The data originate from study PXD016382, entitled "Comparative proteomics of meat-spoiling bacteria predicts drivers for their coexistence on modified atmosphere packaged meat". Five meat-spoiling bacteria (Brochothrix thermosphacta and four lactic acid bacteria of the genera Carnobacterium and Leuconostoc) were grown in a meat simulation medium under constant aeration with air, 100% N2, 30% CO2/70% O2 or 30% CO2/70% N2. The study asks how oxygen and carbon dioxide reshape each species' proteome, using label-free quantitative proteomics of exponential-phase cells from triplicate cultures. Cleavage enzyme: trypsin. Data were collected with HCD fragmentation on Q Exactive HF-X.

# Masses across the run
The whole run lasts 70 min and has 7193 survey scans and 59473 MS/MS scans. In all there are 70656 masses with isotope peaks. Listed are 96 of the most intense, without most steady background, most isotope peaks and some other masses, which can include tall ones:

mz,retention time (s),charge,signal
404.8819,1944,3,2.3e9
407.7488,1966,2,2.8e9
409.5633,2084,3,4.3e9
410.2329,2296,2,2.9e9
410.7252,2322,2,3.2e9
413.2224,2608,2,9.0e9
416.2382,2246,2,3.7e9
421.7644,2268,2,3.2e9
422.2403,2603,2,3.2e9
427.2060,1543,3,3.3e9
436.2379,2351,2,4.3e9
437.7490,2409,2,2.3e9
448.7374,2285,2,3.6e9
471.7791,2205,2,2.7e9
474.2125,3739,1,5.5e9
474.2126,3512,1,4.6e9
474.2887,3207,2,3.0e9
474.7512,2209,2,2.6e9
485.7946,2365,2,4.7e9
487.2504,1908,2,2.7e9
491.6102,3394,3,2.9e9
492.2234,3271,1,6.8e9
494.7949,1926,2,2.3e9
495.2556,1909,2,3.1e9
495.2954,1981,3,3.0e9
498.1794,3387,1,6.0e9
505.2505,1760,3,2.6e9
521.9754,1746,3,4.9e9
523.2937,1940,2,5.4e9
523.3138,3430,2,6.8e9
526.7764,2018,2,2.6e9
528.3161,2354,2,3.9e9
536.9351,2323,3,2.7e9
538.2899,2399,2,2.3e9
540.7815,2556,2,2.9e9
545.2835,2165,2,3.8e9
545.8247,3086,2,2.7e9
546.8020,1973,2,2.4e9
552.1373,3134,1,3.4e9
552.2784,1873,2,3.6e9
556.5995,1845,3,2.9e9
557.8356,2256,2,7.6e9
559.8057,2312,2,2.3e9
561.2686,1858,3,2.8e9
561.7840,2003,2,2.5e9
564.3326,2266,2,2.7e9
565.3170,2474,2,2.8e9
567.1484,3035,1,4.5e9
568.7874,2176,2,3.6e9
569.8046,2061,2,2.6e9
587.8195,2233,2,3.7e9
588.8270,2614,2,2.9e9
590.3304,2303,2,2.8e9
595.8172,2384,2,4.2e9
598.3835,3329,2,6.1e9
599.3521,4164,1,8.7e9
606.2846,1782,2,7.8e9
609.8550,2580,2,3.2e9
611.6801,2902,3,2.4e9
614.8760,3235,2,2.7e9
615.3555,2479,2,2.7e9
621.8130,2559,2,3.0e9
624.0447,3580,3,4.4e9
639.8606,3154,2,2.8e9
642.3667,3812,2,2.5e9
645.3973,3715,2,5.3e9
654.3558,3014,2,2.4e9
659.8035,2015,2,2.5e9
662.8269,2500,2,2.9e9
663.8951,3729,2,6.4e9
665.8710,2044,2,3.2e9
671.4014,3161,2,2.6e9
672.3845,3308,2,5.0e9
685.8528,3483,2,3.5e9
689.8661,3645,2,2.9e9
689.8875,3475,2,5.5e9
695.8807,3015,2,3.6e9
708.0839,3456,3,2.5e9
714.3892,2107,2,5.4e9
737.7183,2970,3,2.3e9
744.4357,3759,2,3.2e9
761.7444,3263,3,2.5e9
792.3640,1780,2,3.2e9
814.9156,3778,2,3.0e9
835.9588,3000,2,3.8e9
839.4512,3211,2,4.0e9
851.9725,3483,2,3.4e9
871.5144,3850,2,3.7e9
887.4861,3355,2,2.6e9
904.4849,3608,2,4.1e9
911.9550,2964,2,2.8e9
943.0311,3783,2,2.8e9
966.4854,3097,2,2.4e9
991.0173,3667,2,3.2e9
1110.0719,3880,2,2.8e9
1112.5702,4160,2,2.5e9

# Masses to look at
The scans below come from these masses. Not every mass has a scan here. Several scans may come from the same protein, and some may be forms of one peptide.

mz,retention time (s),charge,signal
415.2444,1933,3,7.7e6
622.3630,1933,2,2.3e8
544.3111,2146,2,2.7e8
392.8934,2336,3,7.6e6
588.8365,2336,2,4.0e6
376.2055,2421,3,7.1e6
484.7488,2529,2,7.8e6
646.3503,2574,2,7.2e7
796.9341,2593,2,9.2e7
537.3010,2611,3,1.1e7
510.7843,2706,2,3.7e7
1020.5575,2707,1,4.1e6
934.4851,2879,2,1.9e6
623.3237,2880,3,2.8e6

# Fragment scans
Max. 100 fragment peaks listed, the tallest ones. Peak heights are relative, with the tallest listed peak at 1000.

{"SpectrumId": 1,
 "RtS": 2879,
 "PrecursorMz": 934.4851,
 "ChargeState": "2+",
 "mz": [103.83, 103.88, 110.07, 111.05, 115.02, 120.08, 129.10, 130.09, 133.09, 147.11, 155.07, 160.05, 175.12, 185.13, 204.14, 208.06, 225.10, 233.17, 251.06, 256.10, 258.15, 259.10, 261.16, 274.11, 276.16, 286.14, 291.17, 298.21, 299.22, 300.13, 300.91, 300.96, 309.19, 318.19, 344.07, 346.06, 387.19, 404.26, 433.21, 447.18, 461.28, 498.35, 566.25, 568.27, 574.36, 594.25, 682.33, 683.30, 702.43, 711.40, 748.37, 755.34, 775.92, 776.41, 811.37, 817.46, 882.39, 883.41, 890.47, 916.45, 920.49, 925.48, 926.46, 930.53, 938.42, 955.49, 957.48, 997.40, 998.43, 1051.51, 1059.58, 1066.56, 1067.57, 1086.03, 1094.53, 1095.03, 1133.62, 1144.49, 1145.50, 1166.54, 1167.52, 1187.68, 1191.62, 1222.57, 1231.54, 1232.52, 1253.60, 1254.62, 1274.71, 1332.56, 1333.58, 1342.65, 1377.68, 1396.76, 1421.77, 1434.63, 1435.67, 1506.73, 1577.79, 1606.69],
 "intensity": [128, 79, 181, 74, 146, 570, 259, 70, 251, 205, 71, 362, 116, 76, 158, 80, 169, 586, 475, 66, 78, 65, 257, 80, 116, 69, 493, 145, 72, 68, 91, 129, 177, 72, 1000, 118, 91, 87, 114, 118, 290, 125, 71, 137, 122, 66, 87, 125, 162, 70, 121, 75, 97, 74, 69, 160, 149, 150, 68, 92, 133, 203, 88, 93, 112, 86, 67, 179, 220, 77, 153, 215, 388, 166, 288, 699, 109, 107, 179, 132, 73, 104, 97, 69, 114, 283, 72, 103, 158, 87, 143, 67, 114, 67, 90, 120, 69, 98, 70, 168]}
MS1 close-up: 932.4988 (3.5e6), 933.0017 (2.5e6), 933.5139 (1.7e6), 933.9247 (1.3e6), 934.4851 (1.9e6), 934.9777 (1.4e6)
Possible peptides:
#1 TSEEFSKEIDQLGISGK: very high, 99%
Source protein: Ribosomal RNA large subunit methyltransferase H (rlmH, A0A2R8A4B3)
Annotation:
120.08,imm(F)
291.17,y3
461.28,y5
129.10,y1-18
147.11,y1
925.48,precursor-18(2+)
702.43,y7
817.46,y8
204.14,y2
1274.71,y12
1059.58,y10
1166.54,b10
574.36,y6
447.18,b4
938.42,b8
1187.68,y11
775.92,y14(2+)
930.53,y9
1421.77,y13
404.26,y4
258.15,int. GIS
1051.51,b9
130.09,y1-17
711.40,y13(2+)
1577.79,b14
300.13,b3-18
594.25,b5

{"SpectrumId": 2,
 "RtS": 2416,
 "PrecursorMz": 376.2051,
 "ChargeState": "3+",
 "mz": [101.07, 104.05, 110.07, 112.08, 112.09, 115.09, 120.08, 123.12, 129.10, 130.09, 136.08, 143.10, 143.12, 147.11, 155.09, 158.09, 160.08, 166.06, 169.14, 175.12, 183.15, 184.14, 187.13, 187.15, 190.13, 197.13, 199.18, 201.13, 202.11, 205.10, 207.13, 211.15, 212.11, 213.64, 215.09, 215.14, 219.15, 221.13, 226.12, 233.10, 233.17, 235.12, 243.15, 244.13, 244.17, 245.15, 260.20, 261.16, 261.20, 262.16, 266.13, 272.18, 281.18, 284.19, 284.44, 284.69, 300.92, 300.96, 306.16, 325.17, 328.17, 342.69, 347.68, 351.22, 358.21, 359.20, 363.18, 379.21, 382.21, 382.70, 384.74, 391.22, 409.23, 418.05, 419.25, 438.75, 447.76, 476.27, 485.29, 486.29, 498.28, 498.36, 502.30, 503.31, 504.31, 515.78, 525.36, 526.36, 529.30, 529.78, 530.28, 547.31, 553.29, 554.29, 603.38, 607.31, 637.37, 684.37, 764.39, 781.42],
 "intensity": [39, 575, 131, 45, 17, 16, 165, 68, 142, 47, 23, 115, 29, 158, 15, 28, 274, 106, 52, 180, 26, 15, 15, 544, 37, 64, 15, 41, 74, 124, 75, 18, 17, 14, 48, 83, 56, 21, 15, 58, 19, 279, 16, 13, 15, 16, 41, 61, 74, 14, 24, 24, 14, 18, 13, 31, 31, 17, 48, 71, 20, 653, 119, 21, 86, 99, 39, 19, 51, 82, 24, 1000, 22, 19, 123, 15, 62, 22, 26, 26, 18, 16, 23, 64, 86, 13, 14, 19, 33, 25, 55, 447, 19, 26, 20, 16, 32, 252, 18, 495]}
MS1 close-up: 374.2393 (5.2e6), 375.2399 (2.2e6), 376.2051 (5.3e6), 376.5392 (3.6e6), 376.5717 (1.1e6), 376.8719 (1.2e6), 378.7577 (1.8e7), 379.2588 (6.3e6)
Possible peptides:
#1 MTLPHQLMR: very high, 99%
Source protein: Ribosomal RNA large subunit methyltransferase H (rlmH, A0A2R8A4B3)
Annotation:
391.22,y6(2+)
342.69,y5(2+)
104.05,imm(M)
187.15,int. TL-28
781.42,y6
547.31,y4
235.12,int. PH
684.37,y5
175.12,y1
110.07,imm(H)
205.10,a2
419.25,y3
215.14,int. TL
382.70,y6-17(2+)
207.13,int. PH-28
197.13,int. TL-18
447.76,y7(2+)
233.10,b2
530.28,y4-17
306.16,y2
215.09,b2-18
101.07,imm(Q)
363.18,int. PHQ
529.30,y4-18
158.09,y1-17
183.15,int. LP-28
266.13,int. HQ
476.27,int. LPHQ
328.17,b3-18
379.21,int. HQL
211.15,int. LP
498.28,y8(2+)
764.39,y6-17
112.09,imm(R-17)
607.31,int. PHQLM

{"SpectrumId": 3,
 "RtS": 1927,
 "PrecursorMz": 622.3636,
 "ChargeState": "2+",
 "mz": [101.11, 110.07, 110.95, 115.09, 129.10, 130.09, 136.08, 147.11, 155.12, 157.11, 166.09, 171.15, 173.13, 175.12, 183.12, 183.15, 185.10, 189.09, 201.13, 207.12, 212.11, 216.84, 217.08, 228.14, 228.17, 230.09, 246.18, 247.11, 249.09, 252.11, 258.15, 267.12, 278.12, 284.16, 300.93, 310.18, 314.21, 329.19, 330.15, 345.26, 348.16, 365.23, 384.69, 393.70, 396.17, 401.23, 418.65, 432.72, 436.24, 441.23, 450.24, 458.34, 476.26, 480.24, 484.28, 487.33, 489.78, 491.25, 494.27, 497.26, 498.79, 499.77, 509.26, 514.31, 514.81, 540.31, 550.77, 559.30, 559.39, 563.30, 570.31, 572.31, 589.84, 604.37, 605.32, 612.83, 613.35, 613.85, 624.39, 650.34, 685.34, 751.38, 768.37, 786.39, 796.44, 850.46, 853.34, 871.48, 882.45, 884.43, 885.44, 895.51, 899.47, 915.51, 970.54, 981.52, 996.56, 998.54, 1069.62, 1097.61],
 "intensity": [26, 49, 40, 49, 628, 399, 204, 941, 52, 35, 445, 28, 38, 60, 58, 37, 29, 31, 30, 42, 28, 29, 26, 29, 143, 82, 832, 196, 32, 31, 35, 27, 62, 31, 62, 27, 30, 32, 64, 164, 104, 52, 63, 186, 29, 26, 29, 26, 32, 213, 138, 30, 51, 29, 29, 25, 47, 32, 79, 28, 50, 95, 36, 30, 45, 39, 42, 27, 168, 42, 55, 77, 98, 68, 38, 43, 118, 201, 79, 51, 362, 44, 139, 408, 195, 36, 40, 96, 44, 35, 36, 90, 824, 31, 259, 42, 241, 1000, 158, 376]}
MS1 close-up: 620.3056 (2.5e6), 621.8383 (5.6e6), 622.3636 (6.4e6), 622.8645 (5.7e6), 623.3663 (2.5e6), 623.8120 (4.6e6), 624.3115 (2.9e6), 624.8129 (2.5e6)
Possible peptides:
#1 RVANEDTLVVK: very high, 99%
Source protein: Adhesin domain-containing protein (CKN69_00425, A0A7Z8G5Q1)
Annotation:
998.54,b9
147.11,y1
246.18,y2
899.47,b8
129.10,y1-18
786.39,b7
130.09,y1-17
1097.61,b10
685.34,b6
970.54,a9
441.23,b8-18(2+)
613.85,precursor-17(2+)
393.70,b7(2+)
559.39,y5
345.26,y3
1069.62,a10
228.17,y2-18
768.37,b7-18
450.24,b8(2+)
871.48,a8
499.77,b9(2+)
384.69,b7-18(2+)
570.31,b5
882.45,b8-17
981.52,b9-17
540.31,b10-18(2+)
189.09,int. DT-28
314.21,int. TLV
458.34,y4
217.08,int. DT
101.11,imm(K)

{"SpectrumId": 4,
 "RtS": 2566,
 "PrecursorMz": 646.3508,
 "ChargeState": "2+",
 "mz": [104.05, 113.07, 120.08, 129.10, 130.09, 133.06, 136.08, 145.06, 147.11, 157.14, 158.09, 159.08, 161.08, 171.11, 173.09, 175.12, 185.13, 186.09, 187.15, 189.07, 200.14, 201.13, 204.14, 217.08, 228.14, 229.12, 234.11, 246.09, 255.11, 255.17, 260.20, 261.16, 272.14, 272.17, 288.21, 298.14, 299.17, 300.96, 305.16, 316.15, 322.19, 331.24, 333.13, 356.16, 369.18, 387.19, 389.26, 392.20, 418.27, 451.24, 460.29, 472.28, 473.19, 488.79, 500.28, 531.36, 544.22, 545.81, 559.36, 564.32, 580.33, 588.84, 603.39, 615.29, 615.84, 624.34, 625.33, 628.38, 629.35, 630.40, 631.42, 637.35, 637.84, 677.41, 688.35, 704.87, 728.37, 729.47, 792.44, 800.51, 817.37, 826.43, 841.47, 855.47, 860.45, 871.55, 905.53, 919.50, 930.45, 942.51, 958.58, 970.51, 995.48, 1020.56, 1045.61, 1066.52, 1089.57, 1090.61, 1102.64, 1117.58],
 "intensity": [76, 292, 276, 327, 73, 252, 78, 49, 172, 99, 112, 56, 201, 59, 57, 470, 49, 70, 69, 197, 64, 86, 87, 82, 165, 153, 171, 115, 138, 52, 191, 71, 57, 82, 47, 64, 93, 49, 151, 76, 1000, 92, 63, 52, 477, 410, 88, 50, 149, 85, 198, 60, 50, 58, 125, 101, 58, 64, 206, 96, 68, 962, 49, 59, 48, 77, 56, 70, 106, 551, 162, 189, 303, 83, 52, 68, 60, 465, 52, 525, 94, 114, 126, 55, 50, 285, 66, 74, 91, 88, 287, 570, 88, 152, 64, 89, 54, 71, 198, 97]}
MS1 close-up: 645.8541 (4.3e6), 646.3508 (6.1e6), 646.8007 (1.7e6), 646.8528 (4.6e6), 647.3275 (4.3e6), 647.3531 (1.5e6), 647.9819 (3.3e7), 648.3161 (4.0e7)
Possible peptides:
#1 DRTNQLLEFR: very high, 99%
Source protein: Adhesin domain-containing protein (CKN69_00425, A0A7Z8G5Q1)
Annotation:
322.19,y2
588.84,y9(2+)
970.51,b8
175.12,y1
637.84,precursor-17(2+)
120.08,imm(F)
637.35,precursor-18(2+)
1020.56,y8
305.16,y2-17
255.11,b2-17
841.47,b7
158.09,y1-17
1117.58,b9
564.32,y4
942.51,a8
451.24,y3
677.41,y5
919.50,y7
580.33,y9-17(2+)
728.37,b6
615.29,b5
272.14,b2
356.16,b3-17
Likely co-fragmented peptide: GMGSSAAVAVATIR/2 at m/z 645.85, with b2 189.07, b3 246.09, y2 288.21, b4 333.13, y3 389.26, y4 460.29, y5 559.36, y6 630.40, y7 729.47, y8 800.51, y9 871.55, y10 958.58, y11 1045.61, y12 1102.64

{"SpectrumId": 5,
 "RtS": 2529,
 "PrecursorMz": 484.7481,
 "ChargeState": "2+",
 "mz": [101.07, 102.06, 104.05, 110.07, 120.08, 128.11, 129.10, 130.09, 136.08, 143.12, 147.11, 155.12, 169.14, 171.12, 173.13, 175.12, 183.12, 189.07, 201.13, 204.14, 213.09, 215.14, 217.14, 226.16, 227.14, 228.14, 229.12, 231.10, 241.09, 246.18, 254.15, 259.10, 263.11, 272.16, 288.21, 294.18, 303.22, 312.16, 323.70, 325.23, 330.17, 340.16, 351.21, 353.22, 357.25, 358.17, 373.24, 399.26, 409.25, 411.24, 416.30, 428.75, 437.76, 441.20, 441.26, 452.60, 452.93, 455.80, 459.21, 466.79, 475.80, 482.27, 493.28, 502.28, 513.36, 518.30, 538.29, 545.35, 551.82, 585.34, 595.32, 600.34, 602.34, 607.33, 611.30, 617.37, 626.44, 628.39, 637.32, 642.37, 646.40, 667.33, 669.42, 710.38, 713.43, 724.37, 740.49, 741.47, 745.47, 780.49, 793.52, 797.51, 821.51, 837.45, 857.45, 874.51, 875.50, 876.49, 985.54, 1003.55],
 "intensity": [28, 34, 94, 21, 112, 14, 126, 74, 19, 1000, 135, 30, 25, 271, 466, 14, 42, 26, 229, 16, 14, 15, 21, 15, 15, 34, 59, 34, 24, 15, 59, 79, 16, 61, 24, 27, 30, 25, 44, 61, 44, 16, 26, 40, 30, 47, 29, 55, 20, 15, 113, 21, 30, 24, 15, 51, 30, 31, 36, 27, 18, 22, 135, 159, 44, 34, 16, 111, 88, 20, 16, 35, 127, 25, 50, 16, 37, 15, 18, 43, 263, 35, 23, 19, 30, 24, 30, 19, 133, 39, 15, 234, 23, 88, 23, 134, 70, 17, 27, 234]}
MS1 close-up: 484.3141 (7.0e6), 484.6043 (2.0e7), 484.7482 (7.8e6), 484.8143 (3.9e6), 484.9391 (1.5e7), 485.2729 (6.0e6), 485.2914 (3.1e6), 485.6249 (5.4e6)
Possible peptides:
#1 MGIEEYVK: high, 90%
Source protein: Ribosomal RNA large subunit methyltransferase H (rlmH, A0A2R8A4B3)
Annotation:
147.11,y1
129.10,y1-18
104.05,imm(M)
837.45,y7
130.09,y1-17
667.33,y5
102.06,imm(E)
189.07,b2
409.25,y3
136.08,imm(Y)
538.29,y4
246.18,y2

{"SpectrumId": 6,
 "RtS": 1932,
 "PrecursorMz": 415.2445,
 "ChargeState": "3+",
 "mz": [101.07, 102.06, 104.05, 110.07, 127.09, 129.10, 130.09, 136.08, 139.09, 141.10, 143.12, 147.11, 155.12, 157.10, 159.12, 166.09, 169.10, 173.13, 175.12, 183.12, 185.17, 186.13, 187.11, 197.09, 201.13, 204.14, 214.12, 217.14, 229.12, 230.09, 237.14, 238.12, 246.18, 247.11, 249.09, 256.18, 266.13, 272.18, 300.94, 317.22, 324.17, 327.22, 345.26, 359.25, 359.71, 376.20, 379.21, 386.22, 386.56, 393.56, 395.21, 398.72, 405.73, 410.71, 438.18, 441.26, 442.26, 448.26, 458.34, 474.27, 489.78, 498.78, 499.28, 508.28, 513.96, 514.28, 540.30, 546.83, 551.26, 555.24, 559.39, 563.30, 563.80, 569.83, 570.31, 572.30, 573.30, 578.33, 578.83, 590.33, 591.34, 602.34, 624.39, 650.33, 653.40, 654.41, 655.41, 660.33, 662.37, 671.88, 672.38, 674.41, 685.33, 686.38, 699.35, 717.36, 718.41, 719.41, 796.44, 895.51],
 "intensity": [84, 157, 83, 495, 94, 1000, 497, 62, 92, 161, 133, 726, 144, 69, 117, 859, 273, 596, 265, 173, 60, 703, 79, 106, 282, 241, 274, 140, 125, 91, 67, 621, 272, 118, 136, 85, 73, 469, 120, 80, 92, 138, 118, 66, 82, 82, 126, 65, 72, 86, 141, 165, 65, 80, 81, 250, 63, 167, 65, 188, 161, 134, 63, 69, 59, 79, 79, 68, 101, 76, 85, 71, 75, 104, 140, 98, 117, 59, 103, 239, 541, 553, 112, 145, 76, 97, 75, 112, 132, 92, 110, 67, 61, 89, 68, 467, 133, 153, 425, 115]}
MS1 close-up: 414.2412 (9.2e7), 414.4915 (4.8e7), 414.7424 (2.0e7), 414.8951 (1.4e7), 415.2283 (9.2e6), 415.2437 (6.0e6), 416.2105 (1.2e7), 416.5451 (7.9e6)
The same neutral mass as scan 3, in a different charge state and at about the same time. Recurring here: that scan's b5, b6, y1, y2, y3, y4 and y5.
Possible peptides:
#1 RVANEDTLVVK: very high, 99%
Source protein: Adhesin domain-containing protein (CKN69_00425, A0A7Z8G5Q1)
Annotation:
129.10,y1-18
147.11,y1
173.13,y3(2+)
130.09,y1-17
246.18,y2
441.26,b4
102.06,imm(E)
570.31,b5
327.22,b3
345.26,y3
559.39,y5
256.18,b2
540.30,b10-18(2+)
674.41,y6
458.34,y4
685.33,b6

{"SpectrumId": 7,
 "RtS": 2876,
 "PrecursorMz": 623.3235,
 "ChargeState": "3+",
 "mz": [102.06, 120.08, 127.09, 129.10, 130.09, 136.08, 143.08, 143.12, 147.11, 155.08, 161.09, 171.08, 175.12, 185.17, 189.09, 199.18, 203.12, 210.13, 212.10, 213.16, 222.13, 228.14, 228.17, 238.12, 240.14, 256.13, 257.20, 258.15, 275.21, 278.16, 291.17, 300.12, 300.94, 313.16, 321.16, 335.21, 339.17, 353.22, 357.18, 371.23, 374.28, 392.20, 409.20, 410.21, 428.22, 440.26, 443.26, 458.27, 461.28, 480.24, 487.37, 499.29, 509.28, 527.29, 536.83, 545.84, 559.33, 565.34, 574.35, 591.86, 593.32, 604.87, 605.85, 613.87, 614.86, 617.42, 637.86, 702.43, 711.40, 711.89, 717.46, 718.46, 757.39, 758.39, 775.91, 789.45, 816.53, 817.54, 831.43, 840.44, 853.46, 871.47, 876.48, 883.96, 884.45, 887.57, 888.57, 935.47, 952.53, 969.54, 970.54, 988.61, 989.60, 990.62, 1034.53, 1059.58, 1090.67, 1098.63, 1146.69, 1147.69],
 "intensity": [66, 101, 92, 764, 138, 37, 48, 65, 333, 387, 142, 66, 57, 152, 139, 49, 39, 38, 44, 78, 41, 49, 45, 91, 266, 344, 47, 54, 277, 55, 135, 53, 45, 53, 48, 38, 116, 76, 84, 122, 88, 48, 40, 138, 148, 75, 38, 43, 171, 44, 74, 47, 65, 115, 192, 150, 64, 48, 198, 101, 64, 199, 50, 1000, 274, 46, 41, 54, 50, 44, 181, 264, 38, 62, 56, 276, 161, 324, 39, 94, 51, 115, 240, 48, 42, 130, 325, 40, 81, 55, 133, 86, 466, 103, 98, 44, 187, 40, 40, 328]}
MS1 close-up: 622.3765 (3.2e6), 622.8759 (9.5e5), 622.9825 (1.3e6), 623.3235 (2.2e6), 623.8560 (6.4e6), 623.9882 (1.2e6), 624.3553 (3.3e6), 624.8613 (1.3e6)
The same neutral mass as scan 1, in a different charge state and at about the same time. The peaks in common include scan 1's y1, y3, y5, y7, y10, y13(2+) and y14(2+).
Possible peptides:
#1 TSEEFSKEIDQLGISGK: high, 90%
Source protein: Ribosomal RNA large subunit methyltransferase H (rlmH, A0A2R8A4B3)
Annotation:
129.10,y1-18
147.11,y1
461.28,y5
161.09,a2
189.09,b2
130.09,y1-17
291.17,y3
120.08,imm(F)
840.44,y15(2+)
171.08,b2-18
102.06,imm(E)
775.91,y14(2+)
702.43,y7
300.12,b3-18
711.40,y13(2+)
883.96,y16(2+)
1059.58,y10
637.86,y12(2+)
831.43,y15-18(2+)
Likely co-fragmented peptide: EKLSPVLAMMK/2 at m/z 623.86, with b2 258.15, y2 278.16, b3 371.23, y3 409.20, b4 458.27, y4 480.24, y5 593.32, y7 789.45, y8 876.48

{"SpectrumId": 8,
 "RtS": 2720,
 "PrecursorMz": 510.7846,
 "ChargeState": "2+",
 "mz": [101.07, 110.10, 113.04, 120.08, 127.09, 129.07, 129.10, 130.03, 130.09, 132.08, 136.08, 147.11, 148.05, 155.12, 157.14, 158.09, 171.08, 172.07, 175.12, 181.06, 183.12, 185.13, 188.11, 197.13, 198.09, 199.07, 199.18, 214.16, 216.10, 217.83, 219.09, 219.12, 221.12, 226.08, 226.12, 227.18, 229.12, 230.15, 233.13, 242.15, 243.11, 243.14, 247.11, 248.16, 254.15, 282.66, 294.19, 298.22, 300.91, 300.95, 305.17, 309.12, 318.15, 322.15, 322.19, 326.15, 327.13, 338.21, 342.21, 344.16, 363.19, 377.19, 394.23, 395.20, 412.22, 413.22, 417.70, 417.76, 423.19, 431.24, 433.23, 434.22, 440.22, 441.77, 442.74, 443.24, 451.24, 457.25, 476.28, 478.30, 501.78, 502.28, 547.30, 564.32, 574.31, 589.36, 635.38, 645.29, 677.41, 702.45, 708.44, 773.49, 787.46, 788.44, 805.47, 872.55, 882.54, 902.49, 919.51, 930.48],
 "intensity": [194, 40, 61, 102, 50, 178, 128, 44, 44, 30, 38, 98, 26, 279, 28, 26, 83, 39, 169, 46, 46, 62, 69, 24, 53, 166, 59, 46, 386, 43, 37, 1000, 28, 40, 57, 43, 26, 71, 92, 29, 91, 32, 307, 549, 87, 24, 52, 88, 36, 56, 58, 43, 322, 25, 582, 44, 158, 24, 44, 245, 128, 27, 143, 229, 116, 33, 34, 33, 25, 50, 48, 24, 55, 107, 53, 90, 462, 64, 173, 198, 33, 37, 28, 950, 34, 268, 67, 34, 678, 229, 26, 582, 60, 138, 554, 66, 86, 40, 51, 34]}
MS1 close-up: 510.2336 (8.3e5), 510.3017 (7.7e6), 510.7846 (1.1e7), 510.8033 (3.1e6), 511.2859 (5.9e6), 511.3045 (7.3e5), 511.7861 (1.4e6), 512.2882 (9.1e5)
Compared with scan 4, the neutral mass is about 271.13 Da lighter. Shared peaks include scan 4's y1, y2, y3, y4, y5 and y7. Moved by the same mass: that scan's b5 to 344.16 (b3 here), b6 to 457.25 (b4 here).
Possible peptides:
#1 TNQLLEFR: very high, 99%
Source protein: Adhesin domain-containing protein (CKN69_00425, A0A7Z8G5Q1)
Annotation:
564.32,y4
677.41,y5
322.19,y2
805.47,y6
451.24,y3
216.10,b2
344.16,b3
101.07,imm(Q)
175.12,y1
199.07,b2-17
327.13,b3-17
394.23,y6-18(2+)
788.44,y6-17
120.08,imm(F)
243.11,int. NQ
188.11,a2
457.25,b4
787.46,y6-18
199.18,int. LL-28
305.17,y2-17
440.22,b4-17
198.09,b2-18
919.51,y7
433.23,y3-18
214.16,int. QL-28
326.15,b3-18
227.18,int. LL
902.49,y7-17
502.28,precursor-18(2+) isotope
501.78,precursor-18(2+)
243.14,int. LE
242.15,int. QL
158.09,y1-17
282.66,y4(2+)
Likely co-fragmented peptide: M[Oxidation]VAILLDTK/2 at m/z 510.30, with y1 147.11, b2 247.11, y2 248.16, b3 318.15, y3 363.19, b4 431.24, y4 476.28, y5 589.36, y6 702.45, y7 773.49, y8 872.55

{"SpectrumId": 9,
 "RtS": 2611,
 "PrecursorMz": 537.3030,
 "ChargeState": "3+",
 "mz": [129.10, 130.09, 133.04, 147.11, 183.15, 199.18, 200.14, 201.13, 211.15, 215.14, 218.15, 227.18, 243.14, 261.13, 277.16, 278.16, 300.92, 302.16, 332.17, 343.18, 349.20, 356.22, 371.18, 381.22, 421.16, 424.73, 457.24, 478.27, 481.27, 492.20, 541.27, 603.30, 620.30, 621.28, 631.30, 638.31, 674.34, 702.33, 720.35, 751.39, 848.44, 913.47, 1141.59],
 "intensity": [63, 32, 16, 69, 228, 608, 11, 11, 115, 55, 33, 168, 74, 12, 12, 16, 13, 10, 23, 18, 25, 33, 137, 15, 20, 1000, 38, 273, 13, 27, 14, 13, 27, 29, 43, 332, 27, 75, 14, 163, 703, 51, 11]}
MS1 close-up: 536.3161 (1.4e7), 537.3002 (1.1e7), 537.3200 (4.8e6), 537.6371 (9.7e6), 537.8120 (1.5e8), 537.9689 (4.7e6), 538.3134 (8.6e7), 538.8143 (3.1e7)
Possible peptides:
#1 IELIEVPDEKAPEK: high, 90%
Source protein: Ribosomal RNA large subunit methyltransferase H (rlmH, A0A2R8A4B3)
Annotation:
243.14,b2
147.11,y1
129.10,y1-18
215.14,a2
913.47,y8
457.24,y8(2+)
356.22,b3
130.09,y1-17
278.16,y5-17(2+)
1141.59,y10
Likely co-fragmented peptide: IIPLC[Carbamidomethyl]PYAK/2 at m/z 537.81, with y2 218.15, b2 227.18, y3 381.22, y4 478.27, y5 638.31, y6 751.39, y7 848.44

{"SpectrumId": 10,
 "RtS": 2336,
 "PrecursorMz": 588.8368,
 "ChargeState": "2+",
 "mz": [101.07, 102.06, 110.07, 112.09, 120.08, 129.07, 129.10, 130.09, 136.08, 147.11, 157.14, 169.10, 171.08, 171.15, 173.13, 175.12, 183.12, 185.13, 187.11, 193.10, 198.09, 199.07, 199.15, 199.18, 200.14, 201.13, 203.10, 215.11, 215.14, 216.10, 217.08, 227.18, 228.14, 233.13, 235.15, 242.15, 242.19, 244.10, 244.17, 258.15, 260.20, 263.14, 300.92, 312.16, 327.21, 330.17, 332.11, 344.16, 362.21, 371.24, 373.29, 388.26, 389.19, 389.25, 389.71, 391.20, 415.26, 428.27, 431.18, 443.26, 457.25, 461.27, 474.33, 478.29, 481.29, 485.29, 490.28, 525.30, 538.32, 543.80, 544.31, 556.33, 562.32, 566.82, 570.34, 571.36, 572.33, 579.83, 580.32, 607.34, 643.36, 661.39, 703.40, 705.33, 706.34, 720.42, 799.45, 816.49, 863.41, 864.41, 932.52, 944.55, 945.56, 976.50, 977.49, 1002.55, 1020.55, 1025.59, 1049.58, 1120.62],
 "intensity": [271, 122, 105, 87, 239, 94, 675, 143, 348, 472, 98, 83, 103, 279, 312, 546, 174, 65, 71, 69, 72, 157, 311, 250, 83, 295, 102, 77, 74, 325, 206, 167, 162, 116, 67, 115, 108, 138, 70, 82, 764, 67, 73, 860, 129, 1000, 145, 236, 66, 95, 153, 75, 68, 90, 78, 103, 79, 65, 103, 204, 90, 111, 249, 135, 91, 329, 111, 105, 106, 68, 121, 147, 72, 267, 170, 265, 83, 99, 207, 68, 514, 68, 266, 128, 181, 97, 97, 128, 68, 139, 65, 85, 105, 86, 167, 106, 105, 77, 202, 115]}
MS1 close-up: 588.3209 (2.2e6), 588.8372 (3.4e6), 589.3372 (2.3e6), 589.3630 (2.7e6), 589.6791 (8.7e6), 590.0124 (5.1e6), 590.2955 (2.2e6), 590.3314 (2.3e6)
Compared with scan 8, this peptide measures about 156.10 Da heavier. Shared peaks include scan 8's b2, b3, b4 and y1. Shifted by that mass: scan 8's y2 to 478.29 (y3 here), y3 to 607.34 (y4 here), y4 to 720.42 (y5 here).
Possible peptides:
#1 TNQLLEFRR: very high, 99%
Source protein: Adhesin domain-containing protein (CKN69_00425, A0A7Z8G5Q1)
Annotation:
175.12,y1
216.10,b2
101.07,imm(Q)
703.40,y5-17
120.08,imm(F)
344.16,b3
580.32,precursor-17(2+)
570.34,b5
199.07,b2-17
478.29,y3
816.49,y6-17
102.06,imm(E)
461.27,y3-17
538.32,y8(2+)
1002.55,b8
579.83,precursor-18(2+)
720.42,y5
481.29,y7(2+)
457.25,b4
112.09,imm(R-17)
198.09,b2-18
607.34,y4
Likely co-fragmented peptide: ISEDVVAPYQVEASKK/3 at m/z 588.32, with y1 147.11, b2 201.13, b3 330.17, y6 661.39, y9 1049.58, y10 1120.62

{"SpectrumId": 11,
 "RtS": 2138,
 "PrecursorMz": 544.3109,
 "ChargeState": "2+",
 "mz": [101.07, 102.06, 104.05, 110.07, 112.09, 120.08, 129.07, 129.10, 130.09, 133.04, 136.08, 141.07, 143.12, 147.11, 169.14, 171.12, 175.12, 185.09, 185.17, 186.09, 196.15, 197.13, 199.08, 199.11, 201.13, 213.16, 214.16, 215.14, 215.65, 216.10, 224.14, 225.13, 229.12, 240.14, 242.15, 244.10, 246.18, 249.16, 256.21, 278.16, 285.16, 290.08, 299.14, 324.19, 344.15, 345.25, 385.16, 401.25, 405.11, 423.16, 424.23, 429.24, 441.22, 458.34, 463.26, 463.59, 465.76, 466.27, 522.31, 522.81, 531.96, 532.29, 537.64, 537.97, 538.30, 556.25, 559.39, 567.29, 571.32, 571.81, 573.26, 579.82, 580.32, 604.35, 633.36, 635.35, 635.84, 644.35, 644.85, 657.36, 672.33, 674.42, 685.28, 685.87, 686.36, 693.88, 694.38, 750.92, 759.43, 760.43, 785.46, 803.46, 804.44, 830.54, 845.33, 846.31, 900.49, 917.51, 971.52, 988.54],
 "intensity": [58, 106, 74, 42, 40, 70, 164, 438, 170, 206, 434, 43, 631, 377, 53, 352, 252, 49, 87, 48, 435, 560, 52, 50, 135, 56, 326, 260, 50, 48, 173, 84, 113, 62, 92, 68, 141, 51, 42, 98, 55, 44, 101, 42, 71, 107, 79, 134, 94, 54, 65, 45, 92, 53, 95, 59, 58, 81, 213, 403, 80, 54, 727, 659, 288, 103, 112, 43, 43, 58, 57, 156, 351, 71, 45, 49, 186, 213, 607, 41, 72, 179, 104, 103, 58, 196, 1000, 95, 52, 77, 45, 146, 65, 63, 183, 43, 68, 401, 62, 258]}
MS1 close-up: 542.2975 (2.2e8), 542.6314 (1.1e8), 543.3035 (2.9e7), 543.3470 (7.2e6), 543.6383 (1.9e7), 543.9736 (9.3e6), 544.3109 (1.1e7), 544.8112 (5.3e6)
Relative to scan 6, this peptide measures about 156.10 Da lighter. The peaks in common include scan 6's y1, y2, y3, y4, y5 and y6. Shifted by that mass: that scan's b3 to 171.12 (b2 here), b4 to 285.16 (b3 here).
Possible peptides:
#1 VANEDTLVVK: very high, 99%
Source protein: Adhesin domain-containing protein (CKN69_00425, A0A7Z8G5Q1)
Annotation:
143.12,a2
129.10,y1-18
917.51,y8
147.11,y1
171.12,b2
988.54,y9
674.42,y6
130.09,y1-17
803.46,y7
246.18,y2
559.39,y5
345.25,y3
102.06,imm(E)
900.49,y8-17
971.52,y9-17
285.16,b3
458.34,y4
785.46,y7-18

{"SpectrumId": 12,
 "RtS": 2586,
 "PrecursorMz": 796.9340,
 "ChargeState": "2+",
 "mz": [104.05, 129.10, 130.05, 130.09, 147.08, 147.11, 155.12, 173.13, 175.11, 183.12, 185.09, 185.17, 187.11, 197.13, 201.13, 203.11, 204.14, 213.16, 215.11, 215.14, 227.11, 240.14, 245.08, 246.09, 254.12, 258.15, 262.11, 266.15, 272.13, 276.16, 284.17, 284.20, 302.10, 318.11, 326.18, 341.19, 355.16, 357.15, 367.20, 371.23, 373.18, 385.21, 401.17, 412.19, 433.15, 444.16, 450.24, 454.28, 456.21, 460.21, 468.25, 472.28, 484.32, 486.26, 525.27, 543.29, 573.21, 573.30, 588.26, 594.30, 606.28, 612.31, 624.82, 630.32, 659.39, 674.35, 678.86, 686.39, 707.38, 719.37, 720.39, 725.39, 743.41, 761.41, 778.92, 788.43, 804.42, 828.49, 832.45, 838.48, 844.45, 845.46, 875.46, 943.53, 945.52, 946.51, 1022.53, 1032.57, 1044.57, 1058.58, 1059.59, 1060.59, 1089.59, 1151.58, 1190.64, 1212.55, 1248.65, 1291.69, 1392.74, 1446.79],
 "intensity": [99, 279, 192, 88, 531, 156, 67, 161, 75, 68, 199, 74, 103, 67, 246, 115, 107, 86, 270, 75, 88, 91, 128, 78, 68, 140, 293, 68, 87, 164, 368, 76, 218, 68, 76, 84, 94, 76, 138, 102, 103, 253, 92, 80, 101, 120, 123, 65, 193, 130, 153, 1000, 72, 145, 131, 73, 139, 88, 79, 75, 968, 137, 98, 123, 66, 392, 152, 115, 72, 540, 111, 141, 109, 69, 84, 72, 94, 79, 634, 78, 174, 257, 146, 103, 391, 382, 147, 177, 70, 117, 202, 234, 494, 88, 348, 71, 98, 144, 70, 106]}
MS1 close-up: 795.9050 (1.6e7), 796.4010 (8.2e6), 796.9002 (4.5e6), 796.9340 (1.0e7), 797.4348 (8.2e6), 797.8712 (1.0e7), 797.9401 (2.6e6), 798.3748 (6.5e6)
Possible peptides:
#1 LSTTTGSILIKDTDQ: very high, 99%
Source protein: Adhesin domain-containing protein (CKN69_00425, A0A7Z8G5Q1)
Annotation:
606.28,y5
832.45,y7
719.37,y6
147.08,y1
1089.59,y10
284.17,b3-18
1190.64,y11
262.11,y2
385.21,b4-18
201.13,b2
185.09,int. TT-18
130.05,y1-17
1032.57,y9
173.13,a2
486.26,b5-18
1291.69,y12
258.15,int. GSI
460.21,int. KDTD
245.08,y2-17
630.32,b7-18
203.11,int. TT
743.41,b8-18
1446.79,b14
371.23,int. GSIL
240.14,int. GSI-18
175.11,int. TT-28
543.29,b6-18
788.43,precursor-17(2+)
1392.74,y13
761.41,b8
183.12,b2-18
Likely co-fragmented peptide: VDEGMLTGESVPVEK/2 at m/z 795.40, with y1 147.11, b2 215.11, y2 276.16, b4 401.17, y4 472.28, y8 844.45, y10 1058.58

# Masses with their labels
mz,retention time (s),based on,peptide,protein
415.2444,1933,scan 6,RVANEDTLVVK,Adhesin domain-containing protein (A0A7Z8G5Q1)
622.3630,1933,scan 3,RVANEDTLVVK,Adhesin domain-containing protein (A0A7Z8G5Q1)
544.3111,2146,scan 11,VANEDTLVVK,Adhesin domain-containing protein (A0A7Z8G5Q1)
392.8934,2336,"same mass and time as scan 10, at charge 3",TNQLLEFRR,Adhesin domain-containing protein (A0A7Z8G5Q1)
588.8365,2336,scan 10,TNQLLEFRR,Adhesin domain-containing protein (A0A7Z8G5Q1)
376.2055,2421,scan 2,MTLPHQLMR,rlmH
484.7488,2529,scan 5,MGIEEYVK,rlmH
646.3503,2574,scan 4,DRTNQLLEFR,Adhesin domain-containing protein (A0A7Z8G5Q1)
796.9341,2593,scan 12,LSTTTGSILIKDTDQ,Adhesin domain-containing protein (A0A7Z8G5Q1)
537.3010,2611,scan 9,IELIEVPDEKAPEK,rlmH
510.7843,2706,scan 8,TNQLLEFR,Adhesin domain-containing protein (A0A7Z8G5Q1)
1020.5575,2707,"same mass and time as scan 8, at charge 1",TNQLLEFR,Adhesin domain-containing protein (A0A7Z8G5Q1)
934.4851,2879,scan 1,TSEEFSKEIDQLGISGK,rlmH
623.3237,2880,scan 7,TSEEFSKEIDQLGISGK,rlmH

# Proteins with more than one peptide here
- Scans 1, 2, 5, 7 and 9: 4 peptides of Ribosomal RNA large subunit methyltransferase H (rlmH, A0A2R8A4B3). These scans cover residues 18-25, 33-46, 84-100 and 130-138 of its 159 residues.
- Scans 3, 4, 6, 8, 10, 11 and 12: 6 peptides of Adhesin domain-containing protein (CKN69_00425, A0A7Z8G5Q1). These scans cover residues 488-523 of its 523 residues.